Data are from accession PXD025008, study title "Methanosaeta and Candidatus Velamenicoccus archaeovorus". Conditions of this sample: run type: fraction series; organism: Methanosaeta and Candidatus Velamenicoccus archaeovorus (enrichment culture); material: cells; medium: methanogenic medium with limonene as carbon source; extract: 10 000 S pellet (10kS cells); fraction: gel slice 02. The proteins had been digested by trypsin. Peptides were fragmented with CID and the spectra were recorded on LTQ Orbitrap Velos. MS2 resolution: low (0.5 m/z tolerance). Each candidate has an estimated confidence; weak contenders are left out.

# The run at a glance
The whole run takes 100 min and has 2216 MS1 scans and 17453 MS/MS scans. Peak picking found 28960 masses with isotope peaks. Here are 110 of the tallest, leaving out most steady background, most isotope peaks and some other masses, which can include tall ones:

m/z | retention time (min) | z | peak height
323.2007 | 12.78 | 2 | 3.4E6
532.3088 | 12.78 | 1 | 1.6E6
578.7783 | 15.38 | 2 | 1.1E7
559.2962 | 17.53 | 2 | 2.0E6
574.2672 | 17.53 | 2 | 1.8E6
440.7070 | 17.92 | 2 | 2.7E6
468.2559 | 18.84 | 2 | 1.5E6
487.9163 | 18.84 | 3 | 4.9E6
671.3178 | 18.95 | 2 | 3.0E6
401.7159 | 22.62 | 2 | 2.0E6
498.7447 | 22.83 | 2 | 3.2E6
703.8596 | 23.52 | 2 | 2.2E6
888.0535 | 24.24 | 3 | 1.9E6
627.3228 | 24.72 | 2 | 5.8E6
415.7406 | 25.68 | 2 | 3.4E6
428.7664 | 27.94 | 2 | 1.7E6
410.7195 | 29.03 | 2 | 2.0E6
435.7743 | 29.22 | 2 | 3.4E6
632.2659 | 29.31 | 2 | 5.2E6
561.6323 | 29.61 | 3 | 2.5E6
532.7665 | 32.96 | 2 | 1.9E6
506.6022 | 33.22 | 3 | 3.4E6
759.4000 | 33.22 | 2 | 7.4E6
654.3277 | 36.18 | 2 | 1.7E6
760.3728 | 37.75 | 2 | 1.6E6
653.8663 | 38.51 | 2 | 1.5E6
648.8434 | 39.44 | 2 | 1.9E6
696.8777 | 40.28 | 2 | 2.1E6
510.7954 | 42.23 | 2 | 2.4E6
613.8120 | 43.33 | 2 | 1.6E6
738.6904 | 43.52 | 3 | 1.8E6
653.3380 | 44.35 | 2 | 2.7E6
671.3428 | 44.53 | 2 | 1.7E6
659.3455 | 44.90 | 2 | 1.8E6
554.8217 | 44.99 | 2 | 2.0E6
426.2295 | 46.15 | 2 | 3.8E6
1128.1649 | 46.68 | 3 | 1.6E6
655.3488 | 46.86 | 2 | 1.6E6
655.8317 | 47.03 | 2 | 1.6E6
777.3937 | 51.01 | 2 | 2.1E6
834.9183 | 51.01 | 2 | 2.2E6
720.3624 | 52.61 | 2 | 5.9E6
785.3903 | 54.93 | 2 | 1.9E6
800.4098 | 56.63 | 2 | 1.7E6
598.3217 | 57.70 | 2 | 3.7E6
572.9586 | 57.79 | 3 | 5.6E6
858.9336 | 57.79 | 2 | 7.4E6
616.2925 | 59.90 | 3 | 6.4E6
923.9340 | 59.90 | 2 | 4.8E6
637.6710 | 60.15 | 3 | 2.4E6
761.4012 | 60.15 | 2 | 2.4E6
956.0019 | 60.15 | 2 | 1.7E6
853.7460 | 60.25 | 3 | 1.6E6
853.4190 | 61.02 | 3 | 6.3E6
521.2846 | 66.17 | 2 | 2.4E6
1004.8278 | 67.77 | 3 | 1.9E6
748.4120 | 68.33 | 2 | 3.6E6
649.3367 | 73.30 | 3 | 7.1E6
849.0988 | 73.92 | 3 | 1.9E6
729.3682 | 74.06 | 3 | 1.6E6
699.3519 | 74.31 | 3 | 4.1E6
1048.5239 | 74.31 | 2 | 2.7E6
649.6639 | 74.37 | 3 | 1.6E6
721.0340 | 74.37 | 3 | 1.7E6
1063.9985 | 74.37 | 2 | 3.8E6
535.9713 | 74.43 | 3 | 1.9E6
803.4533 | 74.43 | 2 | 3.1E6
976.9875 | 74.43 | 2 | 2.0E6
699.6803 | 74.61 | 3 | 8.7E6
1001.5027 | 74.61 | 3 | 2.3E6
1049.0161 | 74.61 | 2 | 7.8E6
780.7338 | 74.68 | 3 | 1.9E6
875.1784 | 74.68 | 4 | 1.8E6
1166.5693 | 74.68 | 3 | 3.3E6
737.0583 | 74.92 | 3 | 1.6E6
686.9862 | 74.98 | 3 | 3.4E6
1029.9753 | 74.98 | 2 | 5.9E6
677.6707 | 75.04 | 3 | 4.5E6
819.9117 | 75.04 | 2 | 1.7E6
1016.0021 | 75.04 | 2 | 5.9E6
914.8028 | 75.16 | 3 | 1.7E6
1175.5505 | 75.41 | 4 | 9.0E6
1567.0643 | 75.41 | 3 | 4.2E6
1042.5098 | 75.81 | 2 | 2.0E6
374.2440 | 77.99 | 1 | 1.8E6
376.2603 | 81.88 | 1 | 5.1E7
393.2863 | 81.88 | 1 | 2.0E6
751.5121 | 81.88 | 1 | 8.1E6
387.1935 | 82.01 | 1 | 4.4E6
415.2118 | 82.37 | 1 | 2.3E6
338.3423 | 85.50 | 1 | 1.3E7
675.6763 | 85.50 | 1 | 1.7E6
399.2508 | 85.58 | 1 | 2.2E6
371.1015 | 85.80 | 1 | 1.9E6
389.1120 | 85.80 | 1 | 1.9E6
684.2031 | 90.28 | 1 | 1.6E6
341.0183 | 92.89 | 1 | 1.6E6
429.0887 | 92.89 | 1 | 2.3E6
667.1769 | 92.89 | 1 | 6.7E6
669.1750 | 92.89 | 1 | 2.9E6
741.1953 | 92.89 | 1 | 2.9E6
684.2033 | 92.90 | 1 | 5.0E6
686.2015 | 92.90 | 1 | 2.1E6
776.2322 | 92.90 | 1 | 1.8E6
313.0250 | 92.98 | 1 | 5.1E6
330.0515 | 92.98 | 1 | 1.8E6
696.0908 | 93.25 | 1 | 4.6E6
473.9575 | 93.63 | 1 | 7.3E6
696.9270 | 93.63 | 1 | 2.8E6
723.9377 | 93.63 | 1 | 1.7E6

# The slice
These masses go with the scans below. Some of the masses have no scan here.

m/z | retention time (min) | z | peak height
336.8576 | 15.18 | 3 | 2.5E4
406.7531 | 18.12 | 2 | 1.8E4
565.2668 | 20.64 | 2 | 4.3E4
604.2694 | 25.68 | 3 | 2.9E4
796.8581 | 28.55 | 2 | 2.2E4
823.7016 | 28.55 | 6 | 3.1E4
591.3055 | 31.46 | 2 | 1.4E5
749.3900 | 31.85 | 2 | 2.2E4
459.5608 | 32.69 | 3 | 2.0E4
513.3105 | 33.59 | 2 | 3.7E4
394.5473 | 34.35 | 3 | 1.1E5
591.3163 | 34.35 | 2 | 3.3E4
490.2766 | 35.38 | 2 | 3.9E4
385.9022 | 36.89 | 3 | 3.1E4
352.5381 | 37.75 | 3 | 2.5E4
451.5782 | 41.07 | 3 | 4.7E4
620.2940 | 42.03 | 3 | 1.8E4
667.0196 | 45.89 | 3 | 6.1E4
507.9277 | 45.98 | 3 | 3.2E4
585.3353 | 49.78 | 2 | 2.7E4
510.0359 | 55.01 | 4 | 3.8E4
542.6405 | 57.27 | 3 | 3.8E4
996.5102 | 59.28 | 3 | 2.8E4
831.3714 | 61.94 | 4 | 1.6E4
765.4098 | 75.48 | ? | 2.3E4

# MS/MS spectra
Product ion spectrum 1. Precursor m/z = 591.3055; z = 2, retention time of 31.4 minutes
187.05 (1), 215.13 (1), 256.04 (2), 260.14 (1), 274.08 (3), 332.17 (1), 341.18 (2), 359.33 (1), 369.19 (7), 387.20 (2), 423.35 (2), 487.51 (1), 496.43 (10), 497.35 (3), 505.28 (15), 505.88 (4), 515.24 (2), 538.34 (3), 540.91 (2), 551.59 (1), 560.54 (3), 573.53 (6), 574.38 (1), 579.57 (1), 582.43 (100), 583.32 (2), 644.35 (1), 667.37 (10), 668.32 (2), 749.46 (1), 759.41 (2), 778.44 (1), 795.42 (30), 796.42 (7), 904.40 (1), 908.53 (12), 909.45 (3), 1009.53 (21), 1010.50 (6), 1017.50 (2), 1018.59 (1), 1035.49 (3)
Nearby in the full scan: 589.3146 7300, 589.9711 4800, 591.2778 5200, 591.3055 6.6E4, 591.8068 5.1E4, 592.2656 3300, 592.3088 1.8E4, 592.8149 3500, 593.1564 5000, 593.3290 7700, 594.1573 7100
Rank 1: TATIQEDYIK (0.99)
What each peak is:
256.04,b3-H2O
274.08,b3
369.19,b4-H2O
423.35,y3
496.43,y8-H2O 2+
505.28,y8 2+
538.34,y4
582.43,prec-H2O 2+
644.35,b6
667.37,y5
668.32,y5 iso1
759.41,b7
795.42,y6
796.42,y6 iso1
908.53,y7
909.45,y7 iso1
1009.53,y8
1010.50,y8 iso1
1017.50,b9-H2O
1018.59,b9-H2O iso1
1035.49,b9

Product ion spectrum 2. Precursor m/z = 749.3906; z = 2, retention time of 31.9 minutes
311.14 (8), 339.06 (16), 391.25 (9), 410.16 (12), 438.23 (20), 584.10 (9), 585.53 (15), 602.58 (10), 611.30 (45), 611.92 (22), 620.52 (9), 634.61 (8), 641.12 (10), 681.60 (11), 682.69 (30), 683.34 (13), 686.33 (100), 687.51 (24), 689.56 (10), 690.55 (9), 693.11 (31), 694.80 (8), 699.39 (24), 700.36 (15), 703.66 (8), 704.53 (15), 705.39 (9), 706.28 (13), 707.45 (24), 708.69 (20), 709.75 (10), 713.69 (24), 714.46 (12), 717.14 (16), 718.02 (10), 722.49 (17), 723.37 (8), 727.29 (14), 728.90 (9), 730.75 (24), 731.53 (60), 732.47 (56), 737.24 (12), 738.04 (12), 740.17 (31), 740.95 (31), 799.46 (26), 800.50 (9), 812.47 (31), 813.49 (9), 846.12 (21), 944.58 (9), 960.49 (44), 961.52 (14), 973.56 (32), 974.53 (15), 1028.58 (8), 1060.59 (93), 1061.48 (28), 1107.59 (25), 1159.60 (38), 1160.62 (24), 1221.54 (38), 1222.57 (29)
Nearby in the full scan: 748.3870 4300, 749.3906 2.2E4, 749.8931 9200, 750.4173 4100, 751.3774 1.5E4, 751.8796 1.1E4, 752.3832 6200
Rank 1: APAVVSC[+71.0371]IPQNAEK (0.99)
What each peak is:
311.14,a4
438.23,b5
686.33,y6
687.51,y6 iso1
699.39,b7
740.17,prec-H2O 2+
799.46,y7
800.50,y7 iso1
812.47,b8
813.49,b8 iso1
973.56,y8
974.53,y8 iso1
1060.59,y9
1061.48,y9 iso1
1159.60,y10
1160.62,y10 iso1

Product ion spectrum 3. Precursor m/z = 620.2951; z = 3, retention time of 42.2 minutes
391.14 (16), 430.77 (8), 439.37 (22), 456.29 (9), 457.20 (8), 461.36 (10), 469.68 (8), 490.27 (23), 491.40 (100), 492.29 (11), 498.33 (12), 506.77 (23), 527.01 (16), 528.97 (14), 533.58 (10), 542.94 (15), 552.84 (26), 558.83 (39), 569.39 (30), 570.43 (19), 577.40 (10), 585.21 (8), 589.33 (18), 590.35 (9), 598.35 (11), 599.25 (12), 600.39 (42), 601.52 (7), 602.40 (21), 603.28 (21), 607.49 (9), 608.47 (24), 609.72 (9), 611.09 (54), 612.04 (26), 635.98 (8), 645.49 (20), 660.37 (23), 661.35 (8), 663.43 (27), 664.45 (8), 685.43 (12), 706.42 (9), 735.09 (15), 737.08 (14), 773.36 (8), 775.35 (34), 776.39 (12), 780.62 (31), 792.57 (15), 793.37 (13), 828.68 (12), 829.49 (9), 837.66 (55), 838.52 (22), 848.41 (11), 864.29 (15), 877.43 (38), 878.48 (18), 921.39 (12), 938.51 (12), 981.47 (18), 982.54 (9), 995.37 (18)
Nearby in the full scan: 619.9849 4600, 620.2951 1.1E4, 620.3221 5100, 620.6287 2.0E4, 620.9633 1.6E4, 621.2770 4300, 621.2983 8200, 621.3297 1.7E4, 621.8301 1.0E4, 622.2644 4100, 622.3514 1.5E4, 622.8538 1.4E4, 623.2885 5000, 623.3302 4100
Rank 1: YKGEDLSAGYDAVVDEK (0.99)
What each peak is:
391.14,y3
469.68,y8 2+
490.27,y4
498.33,y9 2+
542.94,b10 2+
577.40,y11 2+
589.33,y5
590.35,y5 iso1
600.39,b11 2+
635.98,b12 2+
660.37,y6
661.35,y6 iso1
685.43,b13 2+
706.42,b6
735.09,b14 2+
775.35,y7
792.57,b15 2+
921.39,b9
938.51,y8

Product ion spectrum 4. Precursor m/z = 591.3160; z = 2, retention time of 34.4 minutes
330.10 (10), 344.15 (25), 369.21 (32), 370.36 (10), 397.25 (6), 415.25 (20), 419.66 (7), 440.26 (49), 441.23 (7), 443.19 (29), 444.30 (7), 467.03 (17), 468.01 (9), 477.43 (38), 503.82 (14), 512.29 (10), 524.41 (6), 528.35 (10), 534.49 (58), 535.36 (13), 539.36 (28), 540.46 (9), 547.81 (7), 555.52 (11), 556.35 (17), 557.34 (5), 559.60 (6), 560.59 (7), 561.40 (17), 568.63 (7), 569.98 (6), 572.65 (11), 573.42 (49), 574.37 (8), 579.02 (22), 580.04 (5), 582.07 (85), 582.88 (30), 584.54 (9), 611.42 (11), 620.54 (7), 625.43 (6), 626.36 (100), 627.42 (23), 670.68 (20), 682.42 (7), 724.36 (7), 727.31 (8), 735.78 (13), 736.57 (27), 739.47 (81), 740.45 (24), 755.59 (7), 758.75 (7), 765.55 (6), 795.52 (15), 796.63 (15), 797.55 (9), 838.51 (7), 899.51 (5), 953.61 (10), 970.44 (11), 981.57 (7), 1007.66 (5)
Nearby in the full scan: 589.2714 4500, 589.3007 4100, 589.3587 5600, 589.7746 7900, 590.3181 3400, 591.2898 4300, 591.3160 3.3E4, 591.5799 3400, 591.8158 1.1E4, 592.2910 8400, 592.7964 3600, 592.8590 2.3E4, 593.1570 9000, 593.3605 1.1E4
Rank 1: IDDVLSVAGHR (0.99)
What each peak is:
344.15,b3
369.21,y3
415.25,a4
440.26,y4
441.23,y4 iso1
443.19,b4
444.30,b4 iso1
477.43,y9 2+
528.35,a5
539.36,y5
540.46,y5 iso1
556.35,b5
557.34,b5 iso1
582.07,prec-H2O 2+
625.43,b6-H2O
626.36,y6
627.42,y6 iso1
724.36,b7-H2O
739.47,y7
740.45,y7 iso1
795.52,b8-H2O
838.51,y8
953.61,y9
1007.66,b10

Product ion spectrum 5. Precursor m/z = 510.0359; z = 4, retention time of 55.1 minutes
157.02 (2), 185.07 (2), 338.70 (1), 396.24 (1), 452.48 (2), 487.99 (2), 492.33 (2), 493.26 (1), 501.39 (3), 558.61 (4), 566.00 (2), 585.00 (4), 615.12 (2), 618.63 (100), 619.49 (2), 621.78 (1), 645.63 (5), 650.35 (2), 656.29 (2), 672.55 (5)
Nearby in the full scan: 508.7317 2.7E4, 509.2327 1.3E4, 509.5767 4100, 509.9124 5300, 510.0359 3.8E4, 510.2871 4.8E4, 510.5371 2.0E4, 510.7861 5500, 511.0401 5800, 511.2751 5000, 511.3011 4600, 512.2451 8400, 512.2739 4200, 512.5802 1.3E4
Rank 1: AITGHDVDIVLASEKDIIK (0.99)
What each peak is:
566.00,y15 3+
585.00,y16 3+
615.12,y11 2+
618.63,y17 3+
672.55,y12 2+

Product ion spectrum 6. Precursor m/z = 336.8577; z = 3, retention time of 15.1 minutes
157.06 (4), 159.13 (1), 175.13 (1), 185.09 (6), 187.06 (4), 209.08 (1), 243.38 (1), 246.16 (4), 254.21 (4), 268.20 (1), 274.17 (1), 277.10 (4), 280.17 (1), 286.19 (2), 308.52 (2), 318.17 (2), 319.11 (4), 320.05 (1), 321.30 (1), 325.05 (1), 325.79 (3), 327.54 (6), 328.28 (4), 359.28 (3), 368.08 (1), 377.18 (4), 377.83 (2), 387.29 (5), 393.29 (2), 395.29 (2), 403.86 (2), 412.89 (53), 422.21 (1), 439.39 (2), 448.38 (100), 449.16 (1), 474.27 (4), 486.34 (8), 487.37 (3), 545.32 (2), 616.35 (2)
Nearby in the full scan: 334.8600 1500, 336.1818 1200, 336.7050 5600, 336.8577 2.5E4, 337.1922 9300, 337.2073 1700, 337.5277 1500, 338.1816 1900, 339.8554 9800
Rank 1: IAAHAADIAR (0.98)
What each peak is:
185.09,b2
246.16,y2
325.79,b7 2+
359.28,y3
377.18,y7 2+
412.89,y8 2+
448.38,y9 2+
474.27,y4
616.35,y6

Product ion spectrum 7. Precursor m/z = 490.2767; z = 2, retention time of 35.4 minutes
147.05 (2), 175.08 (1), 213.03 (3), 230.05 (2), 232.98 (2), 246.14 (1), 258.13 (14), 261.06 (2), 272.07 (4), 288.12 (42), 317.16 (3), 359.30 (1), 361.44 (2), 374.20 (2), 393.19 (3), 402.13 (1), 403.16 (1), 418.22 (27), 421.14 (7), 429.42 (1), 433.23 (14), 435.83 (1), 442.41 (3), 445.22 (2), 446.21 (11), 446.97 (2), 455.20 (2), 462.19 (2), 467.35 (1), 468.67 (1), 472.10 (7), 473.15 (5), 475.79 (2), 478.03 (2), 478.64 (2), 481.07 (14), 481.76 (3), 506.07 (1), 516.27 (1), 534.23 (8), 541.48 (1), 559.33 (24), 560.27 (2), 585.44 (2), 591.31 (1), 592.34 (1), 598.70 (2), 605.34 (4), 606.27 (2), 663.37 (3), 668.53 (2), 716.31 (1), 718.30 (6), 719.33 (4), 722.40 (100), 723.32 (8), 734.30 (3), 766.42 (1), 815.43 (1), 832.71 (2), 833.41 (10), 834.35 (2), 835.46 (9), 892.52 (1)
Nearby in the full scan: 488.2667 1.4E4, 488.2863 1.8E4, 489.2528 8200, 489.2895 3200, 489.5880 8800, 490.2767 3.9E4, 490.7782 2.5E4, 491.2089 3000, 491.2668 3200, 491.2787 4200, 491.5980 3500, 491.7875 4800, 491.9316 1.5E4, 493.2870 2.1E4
Rank 1: SGIYLEAVK (0.99)
What each peak is:
258.13,b3
317.16,y3
393.19,a4
418.22,y7 2+
421.14,b4
446.21,y4
481.07,prec-H2O 2+
534.23,b5
559.33,y5
560.27,y5 iso1
663.37,b6
722.40,y6
723.32,y6 iso1
734.30,b7
833.41,b8
834.35,b8 iso1
835.46,y7

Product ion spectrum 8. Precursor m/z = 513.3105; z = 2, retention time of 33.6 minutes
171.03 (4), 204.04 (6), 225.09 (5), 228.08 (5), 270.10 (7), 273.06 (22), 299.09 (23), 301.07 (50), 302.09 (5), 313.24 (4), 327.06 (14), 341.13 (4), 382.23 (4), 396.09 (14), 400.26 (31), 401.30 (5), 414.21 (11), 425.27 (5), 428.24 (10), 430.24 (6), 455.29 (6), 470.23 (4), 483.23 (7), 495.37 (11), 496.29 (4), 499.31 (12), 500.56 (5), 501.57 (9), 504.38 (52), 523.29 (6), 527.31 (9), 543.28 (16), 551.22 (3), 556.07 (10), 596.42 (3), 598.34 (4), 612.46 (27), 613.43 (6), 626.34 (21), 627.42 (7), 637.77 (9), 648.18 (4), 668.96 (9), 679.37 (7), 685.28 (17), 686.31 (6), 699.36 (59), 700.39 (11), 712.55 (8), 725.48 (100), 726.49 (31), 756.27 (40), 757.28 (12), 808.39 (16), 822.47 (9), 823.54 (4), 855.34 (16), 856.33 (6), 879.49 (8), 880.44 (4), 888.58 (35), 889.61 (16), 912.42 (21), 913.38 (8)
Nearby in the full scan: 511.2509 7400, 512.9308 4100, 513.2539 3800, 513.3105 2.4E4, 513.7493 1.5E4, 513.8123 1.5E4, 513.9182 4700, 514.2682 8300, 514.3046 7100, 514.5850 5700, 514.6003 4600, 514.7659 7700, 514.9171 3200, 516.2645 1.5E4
Rank 1: HYLIVPVGK (0.99)
What each peak is:
204.04,y2
273.06,a2
301.07,b2
382.23,y4-H2O
400.26,y4
401.30,y4 iso1
414.21,b3
499.31,y5
504.38,prec-H2O 2+
527.31,b4
598.34,a5
612.46,y6
613.43,y6 iso1
626.34,b5
627.42,b5 iso1
725.48,y7
726.49,y7 iso1
822.47,b7
823.54,b7 iso1
879.49,b8
880.44,b8 iso1
888.58,y8
889.61,y8 iso1

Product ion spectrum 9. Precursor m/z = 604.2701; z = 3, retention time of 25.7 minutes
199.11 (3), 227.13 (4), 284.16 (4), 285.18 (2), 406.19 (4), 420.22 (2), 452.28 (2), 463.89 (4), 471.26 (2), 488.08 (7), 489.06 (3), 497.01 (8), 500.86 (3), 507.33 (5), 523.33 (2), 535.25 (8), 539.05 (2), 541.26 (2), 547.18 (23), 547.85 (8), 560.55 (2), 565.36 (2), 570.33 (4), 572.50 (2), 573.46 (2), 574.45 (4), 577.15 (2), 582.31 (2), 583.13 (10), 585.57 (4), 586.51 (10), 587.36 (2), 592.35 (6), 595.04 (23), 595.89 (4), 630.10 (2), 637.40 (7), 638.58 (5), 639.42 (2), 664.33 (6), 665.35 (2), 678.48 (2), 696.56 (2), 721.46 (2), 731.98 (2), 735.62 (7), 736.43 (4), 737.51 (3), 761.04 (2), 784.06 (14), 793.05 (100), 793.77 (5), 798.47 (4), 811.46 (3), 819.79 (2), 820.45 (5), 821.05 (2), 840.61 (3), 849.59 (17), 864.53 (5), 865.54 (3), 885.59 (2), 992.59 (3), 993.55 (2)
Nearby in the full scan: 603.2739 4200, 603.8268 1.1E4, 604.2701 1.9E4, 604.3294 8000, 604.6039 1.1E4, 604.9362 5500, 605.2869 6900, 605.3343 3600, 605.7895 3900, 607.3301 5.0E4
Rank 1: ILDNKDVSDM[+15.9949]EDAC[+71.0371]R (0.99)
What each peak is:
199.11,a2
227.13,b2
420.22,y3
463.89,y7 2+
500.86,b9 2+
507.33,y8 2+
535.25,y4
547.85,y9-H2O 2+
574.45,b10 2+
664.33,y5
665.35,y5 iso1
678.48,y11 2+
784.06,y13-H2O 2+
793.05,y13 2+
798.47,b7
811.46,y6
849.59,y14 2+
885.59,b8

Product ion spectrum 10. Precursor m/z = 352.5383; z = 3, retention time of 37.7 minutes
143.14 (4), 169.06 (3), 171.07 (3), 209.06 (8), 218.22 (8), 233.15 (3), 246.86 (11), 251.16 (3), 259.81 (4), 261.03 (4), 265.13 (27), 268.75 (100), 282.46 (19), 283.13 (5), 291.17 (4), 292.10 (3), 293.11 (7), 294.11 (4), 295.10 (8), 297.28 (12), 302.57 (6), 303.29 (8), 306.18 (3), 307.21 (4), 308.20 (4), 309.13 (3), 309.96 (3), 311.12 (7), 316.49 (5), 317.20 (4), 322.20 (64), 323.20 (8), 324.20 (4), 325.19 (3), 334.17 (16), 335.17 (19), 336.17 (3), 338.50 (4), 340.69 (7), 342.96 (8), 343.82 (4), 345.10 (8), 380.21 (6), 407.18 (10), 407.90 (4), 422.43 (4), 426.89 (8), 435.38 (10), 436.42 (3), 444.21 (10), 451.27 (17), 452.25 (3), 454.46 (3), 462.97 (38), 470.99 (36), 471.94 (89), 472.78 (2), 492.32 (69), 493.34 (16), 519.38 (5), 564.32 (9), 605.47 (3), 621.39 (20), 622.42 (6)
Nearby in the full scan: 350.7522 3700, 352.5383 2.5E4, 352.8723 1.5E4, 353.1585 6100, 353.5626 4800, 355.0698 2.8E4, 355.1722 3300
Rank 1: IEHALGIFR (0.99)
What each peak is:
218.22,y3 2+
246.86,y4 2+
303.29,y5 2+
322.20,y2
380.21,b3
407.18,y7 2+
435.38,y3
436.42,y3 iso1
451.27,b4
452.25,b4 iso1
462.97,y8-H2O 2+
471.94,y8 2+
492.32,y4
493.34,y4 iso1
564.32,b5
605.47,y5
621.39,b6
622.42,b6 iso1

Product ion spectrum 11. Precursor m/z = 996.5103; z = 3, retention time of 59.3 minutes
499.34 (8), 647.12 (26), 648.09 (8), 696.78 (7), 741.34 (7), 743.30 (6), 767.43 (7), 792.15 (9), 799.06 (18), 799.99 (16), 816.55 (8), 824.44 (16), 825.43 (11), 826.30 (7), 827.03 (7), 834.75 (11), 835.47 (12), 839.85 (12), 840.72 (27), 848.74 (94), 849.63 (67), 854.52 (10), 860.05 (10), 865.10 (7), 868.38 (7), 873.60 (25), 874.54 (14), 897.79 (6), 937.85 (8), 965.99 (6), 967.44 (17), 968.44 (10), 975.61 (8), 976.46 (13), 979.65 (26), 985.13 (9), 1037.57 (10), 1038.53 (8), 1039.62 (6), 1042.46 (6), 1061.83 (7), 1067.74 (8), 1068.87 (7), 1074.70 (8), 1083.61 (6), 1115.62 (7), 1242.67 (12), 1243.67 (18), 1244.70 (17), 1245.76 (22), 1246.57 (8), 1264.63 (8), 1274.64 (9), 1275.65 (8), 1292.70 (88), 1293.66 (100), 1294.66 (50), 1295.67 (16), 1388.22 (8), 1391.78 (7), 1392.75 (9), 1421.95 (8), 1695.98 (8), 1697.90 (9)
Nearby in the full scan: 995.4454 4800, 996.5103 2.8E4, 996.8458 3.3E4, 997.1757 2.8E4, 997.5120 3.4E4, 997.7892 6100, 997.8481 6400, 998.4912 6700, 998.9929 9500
Rank 1: GQYGHVVLIM[+15.9949]QPQEVPGTGITFEETLK (0.90)
What each peak is:
647.12,y12 2+
696.78,y13 2+
741.34,b7
799.06,b14 2+
848.74,b15 2+
854.52,b8
873.60,y16 2+
937.85,y17 2+
976.46,b18 2+
1037.57,y9
1038.53,y9 iso1
1067.74,y19 2+
1242.67,b11
1274.64,y12-H2O
1275.65,y12-H2O iso1
1292.70,y12
1391.78,y13
1392.75,y25-H2O 2+
1695.98,b15

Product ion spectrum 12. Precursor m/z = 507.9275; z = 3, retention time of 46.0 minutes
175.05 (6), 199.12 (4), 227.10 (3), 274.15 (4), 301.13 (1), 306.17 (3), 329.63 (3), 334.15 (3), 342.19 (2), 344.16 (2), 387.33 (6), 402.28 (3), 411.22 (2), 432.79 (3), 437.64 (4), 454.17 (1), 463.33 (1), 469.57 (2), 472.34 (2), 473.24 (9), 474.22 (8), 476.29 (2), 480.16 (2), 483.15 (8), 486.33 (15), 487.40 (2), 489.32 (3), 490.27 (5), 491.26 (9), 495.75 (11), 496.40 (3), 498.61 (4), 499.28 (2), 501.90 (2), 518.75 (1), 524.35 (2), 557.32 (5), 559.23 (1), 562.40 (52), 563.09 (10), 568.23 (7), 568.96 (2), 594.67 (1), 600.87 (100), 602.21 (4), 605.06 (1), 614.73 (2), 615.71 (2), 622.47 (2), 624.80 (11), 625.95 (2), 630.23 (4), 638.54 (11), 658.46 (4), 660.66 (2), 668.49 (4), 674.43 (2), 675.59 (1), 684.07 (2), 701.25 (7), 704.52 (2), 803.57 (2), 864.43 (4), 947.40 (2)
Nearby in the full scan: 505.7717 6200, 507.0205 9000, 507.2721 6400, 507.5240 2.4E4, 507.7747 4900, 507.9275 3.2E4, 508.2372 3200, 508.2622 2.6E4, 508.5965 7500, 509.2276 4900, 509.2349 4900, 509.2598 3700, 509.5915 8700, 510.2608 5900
Rank 1: HYVDDAYTAVLVR (0.99)
What each peak is:
175.05,y1
274.15,y2
329.63,y6 2+
387.33,y3
432.79,b7 2+
483.15,b8 2+
486.33,y4
487.40,y4 iso1
495.75,y9-NH3 2+ or y9-H2O 2+
557.32,y5
568.23,b10 2+
624.80,b11 2+
630.23,b5
658.46,y6
674.43,b12 2+
701.25,b6
864.43,b7

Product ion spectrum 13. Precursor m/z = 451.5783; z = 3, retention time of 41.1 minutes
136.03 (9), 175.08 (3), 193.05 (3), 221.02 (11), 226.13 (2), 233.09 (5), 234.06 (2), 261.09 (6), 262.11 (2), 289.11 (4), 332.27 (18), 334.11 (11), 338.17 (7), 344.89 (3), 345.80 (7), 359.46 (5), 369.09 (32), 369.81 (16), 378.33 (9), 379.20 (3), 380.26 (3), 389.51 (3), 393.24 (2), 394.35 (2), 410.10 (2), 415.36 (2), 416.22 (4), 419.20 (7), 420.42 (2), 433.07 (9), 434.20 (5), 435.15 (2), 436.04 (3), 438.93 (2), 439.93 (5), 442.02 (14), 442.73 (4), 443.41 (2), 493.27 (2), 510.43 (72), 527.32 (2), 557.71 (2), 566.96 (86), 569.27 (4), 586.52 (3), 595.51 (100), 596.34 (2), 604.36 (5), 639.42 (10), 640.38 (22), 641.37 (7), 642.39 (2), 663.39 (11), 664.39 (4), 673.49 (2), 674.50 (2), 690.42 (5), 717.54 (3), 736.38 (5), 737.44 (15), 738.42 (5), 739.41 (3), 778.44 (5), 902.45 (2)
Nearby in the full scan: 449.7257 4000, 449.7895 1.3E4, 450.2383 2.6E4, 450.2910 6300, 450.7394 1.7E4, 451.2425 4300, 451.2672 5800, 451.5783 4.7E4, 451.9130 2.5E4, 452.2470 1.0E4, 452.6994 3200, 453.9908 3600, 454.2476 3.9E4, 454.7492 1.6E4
Rank 1: YGLIKDPDLYR (0.99)
What each peak is:
136.03,imm. Y
175.08,y1
221.02,b2
332.27,y5 2+
334.11,b3
338.17,y2
345.80,b6 2+
378.33,y9 3+
394.35,b7 2+
510.43,y8 2+
566.96,y9 2+
595.51,y10 2+
663.39,y5
664.39,y5 iso1
690.42,b6
778.44,y6
902.45,b8

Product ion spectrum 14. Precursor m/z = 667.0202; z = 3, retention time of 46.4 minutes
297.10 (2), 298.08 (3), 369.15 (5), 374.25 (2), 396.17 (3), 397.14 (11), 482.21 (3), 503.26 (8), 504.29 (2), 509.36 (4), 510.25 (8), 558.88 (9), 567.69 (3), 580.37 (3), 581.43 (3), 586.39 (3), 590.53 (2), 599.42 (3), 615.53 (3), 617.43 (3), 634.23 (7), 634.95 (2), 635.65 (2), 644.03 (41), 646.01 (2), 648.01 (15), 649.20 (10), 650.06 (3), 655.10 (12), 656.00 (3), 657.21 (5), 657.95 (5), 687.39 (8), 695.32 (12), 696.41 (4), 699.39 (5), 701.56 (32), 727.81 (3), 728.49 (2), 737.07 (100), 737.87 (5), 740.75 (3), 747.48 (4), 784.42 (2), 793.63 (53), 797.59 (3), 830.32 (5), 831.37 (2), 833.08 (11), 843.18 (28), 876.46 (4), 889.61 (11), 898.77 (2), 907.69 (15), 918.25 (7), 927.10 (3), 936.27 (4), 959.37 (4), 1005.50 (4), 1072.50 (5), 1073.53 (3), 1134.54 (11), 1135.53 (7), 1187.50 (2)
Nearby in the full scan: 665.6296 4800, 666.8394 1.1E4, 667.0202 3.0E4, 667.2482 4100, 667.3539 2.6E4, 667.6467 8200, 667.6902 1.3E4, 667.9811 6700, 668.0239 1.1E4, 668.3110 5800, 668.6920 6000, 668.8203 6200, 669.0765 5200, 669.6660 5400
Rank 1: QGEVIADGIGTRDGELALGK (0.99)
What each peak is:
297.10,b3-H2O
298.08,b3-NH3
396.17,b4-H2O
397.14,b4-NH3
509.36,b5-H2O
510.25,b5-NH3
558.88,y11 2+
580.37,b6-H2O
615.53,y12 2+
644.03,y13 2+
648.01,b13-H2O 2+
687.39,y7
695.32,b7-H2O
701.56,y14 2+
737.07,y15 2+
793.63,y16 2+
833.08,b17-H2O 2+
843.18,y17 2+
889.61,b18-H2O 2+
907.69,y18 2+

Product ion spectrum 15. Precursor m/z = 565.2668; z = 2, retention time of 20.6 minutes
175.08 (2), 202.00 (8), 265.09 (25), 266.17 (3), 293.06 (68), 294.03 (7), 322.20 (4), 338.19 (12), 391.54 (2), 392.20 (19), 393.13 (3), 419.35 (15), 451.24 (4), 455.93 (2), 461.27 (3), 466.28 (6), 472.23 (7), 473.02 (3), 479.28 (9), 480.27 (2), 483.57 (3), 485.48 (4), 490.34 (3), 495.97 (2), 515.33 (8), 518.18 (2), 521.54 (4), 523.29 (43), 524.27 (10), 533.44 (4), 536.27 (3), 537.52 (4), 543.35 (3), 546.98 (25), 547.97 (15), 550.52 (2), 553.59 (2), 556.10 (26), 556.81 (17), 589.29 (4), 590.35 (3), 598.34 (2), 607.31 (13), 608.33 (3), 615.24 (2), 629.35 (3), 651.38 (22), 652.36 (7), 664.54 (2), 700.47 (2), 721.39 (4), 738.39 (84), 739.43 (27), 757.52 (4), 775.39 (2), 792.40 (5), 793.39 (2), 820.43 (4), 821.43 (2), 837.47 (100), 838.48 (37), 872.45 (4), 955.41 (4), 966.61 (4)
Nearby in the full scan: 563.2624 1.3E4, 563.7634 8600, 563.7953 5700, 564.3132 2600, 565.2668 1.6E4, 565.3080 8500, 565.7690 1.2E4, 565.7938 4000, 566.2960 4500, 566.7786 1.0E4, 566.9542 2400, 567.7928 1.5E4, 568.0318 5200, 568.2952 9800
Rank 1: YEVSQGQYR (0.99)
What each peak is:
175.08,y1
265.09,a2
293.06,b2
338.19,y2
392.20,b3
393.13,b3 iso1
419.35,y7 2+
451.24,a4
461.27,b4-H2O
466.28,y3
479.28,b4
480.27,b4 iso1
523.29,y4
524.27,y4 iso1
556.10,prec-H2O 2+
589.29,b5-H2O
607.31,b5
608.33,b5 iso1
651.38,y5
652.36,y5 iso1
721.39,y6-NH3
738.39,y6
739.43,y6 iso1
775.39,b7-NH3
792.40,b7
793.39,b7 iso1
820.43,y7-NH3
821.43,y7-NH3 iso1
837.47,y7
838.48,y7 iso1
955.41,b8

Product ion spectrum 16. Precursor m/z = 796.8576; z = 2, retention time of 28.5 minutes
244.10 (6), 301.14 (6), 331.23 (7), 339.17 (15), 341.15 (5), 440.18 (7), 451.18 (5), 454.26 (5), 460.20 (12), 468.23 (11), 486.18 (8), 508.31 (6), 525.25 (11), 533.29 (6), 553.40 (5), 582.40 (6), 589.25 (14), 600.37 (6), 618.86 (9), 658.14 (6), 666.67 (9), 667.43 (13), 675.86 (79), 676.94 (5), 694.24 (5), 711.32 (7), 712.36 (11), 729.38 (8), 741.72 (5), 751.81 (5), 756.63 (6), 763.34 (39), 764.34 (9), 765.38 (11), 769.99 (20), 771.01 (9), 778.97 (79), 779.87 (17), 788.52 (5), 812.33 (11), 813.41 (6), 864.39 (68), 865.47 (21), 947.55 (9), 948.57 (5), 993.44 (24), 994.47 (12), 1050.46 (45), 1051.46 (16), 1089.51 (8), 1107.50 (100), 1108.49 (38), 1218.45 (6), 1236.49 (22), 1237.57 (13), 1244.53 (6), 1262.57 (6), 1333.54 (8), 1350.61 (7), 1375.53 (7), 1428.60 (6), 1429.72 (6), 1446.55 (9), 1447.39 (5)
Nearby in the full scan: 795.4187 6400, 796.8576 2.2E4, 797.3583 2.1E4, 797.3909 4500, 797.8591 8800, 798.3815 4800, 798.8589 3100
Rank 1: ELNEGGETC[+71.0371]EELAK (0.99)
What each peak is:
331.23,y3
339.17,b3-H2O
460.20,y4
468.23,b4-H2O
486.18,b4
525.25,b5-H2O
589.25,y5
600.37,b6
618.86,y11 2+
675.86,y12 2+
711.32,b7-H2O
729.38,b7
763.34,y6
764.34,y6 iso1
812.33,b8-H2O
864.39,y7
865.47,y7 iso1
993.44,y8
994.47,y8 iso1
1050.46,y9
1051.46,y9 iso1
1089.51,y10-H2O
1107.50,y10
1108.49,y10 iso1
1218.45,y11-H2O
1236.49,y11
1237.57,y11 iso1
1244.53,b11-H2O
1262.57,b11
1333.54,y12-NH3
1350.61,y12
1375.53,b12
1428.60,b13-H2O
1429.72,b13-H2O iso1
1446.55,b13
1447.39,b13 iso1

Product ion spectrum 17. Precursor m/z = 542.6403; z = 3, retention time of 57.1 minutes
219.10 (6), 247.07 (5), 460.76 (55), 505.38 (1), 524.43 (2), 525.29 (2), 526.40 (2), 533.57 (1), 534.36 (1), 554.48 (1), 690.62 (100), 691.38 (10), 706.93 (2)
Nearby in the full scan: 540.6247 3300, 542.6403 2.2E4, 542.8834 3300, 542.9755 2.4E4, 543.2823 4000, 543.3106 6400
Rank 1: ILGLGYPGGPAIEAAAR (0.60); anything else (0.40)
What each peak is:
690.62,b15 2+

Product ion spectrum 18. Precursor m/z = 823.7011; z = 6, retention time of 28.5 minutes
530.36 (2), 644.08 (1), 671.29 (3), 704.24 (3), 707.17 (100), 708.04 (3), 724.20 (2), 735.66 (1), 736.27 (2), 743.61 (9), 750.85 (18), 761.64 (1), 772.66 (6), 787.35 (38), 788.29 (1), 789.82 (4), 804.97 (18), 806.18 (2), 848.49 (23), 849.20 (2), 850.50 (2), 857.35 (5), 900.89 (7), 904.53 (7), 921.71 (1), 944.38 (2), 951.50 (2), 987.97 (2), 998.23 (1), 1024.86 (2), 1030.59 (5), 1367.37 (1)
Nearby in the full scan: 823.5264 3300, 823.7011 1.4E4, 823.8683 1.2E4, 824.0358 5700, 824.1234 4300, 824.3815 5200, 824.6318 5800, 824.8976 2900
Rank 1: unidentified

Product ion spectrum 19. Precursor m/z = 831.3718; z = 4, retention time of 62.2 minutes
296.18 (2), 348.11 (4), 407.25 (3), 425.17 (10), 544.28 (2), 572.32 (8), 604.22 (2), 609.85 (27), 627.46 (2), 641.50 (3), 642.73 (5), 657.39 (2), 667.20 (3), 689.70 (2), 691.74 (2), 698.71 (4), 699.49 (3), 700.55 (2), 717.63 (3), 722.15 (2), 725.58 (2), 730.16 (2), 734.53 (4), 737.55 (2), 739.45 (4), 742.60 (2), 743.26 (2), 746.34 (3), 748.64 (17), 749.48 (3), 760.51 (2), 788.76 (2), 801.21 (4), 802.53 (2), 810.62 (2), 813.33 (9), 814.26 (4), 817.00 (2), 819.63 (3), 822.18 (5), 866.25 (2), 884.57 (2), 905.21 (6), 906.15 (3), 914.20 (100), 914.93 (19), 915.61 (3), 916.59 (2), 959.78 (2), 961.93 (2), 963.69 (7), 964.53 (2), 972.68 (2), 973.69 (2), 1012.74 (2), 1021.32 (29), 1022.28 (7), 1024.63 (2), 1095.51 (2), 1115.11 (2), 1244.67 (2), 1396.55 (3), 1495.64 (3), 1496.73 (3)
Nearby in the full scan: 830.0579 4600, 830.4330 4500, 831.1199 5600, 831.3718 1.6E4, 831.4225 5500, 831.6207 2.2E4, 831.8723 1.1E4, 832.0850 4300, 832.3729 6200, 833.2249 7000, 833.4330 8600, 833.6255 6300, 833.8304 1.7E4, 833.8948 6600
Rank 1: unassigned

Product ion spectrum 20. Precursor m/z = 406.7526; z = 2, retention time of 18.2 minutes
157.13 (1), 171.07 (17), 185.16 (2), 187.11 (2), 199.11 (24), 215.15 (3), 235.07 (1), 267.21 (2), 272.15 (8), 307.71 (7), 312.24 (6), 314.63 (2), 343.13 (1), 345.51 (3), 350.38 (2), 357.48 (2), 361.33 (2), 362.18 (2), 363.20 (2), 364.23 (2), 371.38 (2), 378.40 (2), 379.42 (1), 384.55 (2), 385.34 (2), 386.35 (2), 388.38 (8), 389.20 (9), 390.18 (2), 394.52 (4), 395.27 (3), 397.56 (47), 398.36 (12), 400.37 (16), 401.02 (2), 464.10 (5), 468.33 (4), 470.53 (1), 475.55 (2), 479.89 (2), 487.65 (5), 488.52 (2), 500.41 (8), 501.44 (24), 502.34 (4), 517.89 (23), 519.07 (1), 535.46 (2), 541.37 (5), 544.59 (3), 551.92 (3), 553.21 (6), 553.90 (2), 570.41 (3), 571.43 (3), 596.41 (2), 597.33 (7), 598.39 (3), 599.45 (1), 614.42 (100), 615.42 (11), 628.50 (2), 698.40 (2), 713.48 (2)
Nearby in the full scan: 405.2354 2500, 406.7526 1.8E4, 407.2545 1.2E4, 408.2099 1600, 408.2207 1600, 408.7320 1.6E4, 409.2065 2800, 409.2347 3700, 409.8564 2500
Rank 1: VVLTQPR (0.99)
What each peak is:
171.07,a2
199.11,b2
272.15,y2
307.71,y5 2+
312.24,b3
397.56,prec-H2O 2+
400.37,y3
501.44,y4
502.34,y4 iso1
541.37,b5
597.33,y5-NH3
598.39,y5-NH3 iso1
614.42,y5
615.42,y5 iso1

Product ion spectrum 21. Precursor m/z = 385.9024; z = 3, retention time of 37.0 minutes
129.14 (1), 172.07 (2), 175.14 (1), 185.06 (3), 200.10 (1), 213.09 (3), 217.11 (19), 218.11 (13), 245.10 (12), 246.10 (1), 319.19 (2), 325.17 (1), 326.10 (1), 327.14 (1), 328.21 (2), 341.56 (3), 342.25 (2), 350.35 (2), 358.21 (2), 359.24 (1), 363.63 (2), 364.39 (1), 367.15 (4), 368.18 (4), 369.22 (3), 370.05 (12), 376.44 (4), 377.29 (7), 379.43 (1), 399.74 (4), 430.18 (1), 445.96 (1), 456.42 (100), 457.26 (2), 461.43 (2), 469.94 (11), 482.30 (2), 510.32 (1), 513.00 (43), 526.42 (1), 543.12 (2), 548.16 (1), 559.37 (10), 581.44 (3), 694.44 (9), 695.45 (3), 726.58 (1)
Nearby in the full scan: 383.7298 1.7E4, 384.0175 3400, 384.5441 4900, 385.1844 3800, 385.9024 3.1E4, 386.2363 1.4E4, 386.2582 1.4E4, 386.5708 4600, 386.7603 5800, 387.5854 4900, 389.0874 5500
Rank 1: MIIVLRPDAK (0.99)
What each peak is:
217.11,a2
245.10,b2
350.35,y6 2+
358.21,b3
363.63,b6 2+
399.74,y7 2+
456.42,y8 2+
469.94,b8 2+
513.00,y9 2+

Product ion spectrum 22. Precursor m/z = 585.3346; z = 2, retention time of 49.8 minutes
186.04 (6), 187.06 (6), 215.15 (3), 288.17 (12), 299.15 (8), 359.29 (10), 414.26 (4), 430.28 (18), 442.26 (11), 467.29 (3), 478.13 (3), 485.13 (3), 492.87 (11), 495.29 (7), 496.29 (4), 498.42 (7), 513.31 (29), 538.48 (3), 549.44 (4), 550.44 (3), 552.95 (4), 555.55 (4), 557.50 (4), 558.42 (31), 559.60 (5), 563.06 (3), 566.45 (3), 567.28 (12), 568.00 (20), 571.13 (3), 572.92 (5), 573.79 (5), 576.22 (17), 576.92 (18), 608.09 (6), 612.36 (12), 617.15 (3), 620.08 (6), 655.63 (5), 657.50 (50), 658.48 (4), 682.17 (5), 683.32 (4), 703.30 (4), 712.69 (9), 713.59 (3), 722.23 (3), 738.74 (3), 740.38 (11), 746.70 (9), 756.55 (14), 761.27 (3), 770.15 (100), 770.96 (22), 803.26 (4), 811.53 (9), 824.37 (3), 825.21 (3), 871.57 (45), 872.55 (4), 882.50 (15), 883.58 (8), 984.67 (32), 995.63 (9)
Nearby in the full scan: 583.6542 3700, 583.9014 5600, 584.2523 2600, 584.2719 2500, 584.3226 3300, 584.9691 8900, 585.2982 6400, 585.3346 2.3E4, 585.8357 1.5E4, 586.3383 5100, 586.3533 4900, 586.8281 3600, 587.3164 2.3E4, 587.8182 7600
Rank 1: GQLDVVQAALR (0.99)
What each peak is:
186.04,b2
288.17,y2
299.15,b3
359.29,y3
414.26,b4
430.28,y4
492.87,y9 2+
495.29,b5-H2O
513.31,b5
558.42,y5
559.60,y5 iso1
576.22,prec-H2O 2+
612.36,b6
657.50,y6
658.48,y6 iso1
740.38,b7
756.55,y7
811.53,b8
871.57,y8
872.55,y8 iso1
882.50,b9
883.58,b9 iso1
984.67,y9
995.63,b10

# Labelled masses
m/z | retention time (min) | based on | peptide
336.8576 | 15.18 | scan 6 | IAAHAADIAR
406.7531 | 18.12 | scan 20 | VVLTQPR
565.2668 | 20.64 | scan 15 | YEVSQGQYR
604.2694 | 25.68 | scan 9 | ILDNKDVSDM[+15.9949]EDAC[+71.0371]R
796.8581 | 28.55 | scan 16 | ELNEGGETC[+71.0371]EELAK
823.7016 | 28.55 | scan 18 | not assigned
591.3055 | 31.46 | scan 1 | TATIQEDYIK
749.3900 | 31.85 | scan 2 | APAVVSC[+71.0371]IPQNAEK
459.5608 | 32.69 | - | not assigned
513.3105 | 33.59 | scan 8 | HYLIVPVGK
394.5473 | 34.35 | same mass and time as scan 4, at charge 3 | IDDVLSVAGHR
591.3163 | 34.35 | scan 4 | IDDVLSVAGHR
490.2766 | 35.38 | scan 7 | SGIYLEAVK
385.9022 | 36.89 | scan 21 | MIIVLRPDAK
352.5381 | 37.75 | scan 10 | IEHALGIFR
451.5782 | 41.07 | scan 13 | YGLIKDPDLYR
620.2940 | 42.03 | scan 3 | YKGEDLSAGYDAVVDEK
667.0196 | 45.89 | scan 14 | QGEVIADGIGTRDGELALGK
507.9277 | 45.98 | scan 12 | HYVDDAYTAVLVR
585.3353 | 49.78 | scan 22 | GQLDVVQAALR
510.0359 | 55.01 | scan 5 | AITGHDVDIVLASEKDIIK
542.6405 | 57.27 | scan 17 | ILGLGYPGGPAIEAAAR (uncertain)
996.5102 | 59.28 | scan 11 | GQYGHVVLIM[+15.9949]QPQEVPGTGITFEETLK
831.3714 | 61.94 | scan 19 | not assigned
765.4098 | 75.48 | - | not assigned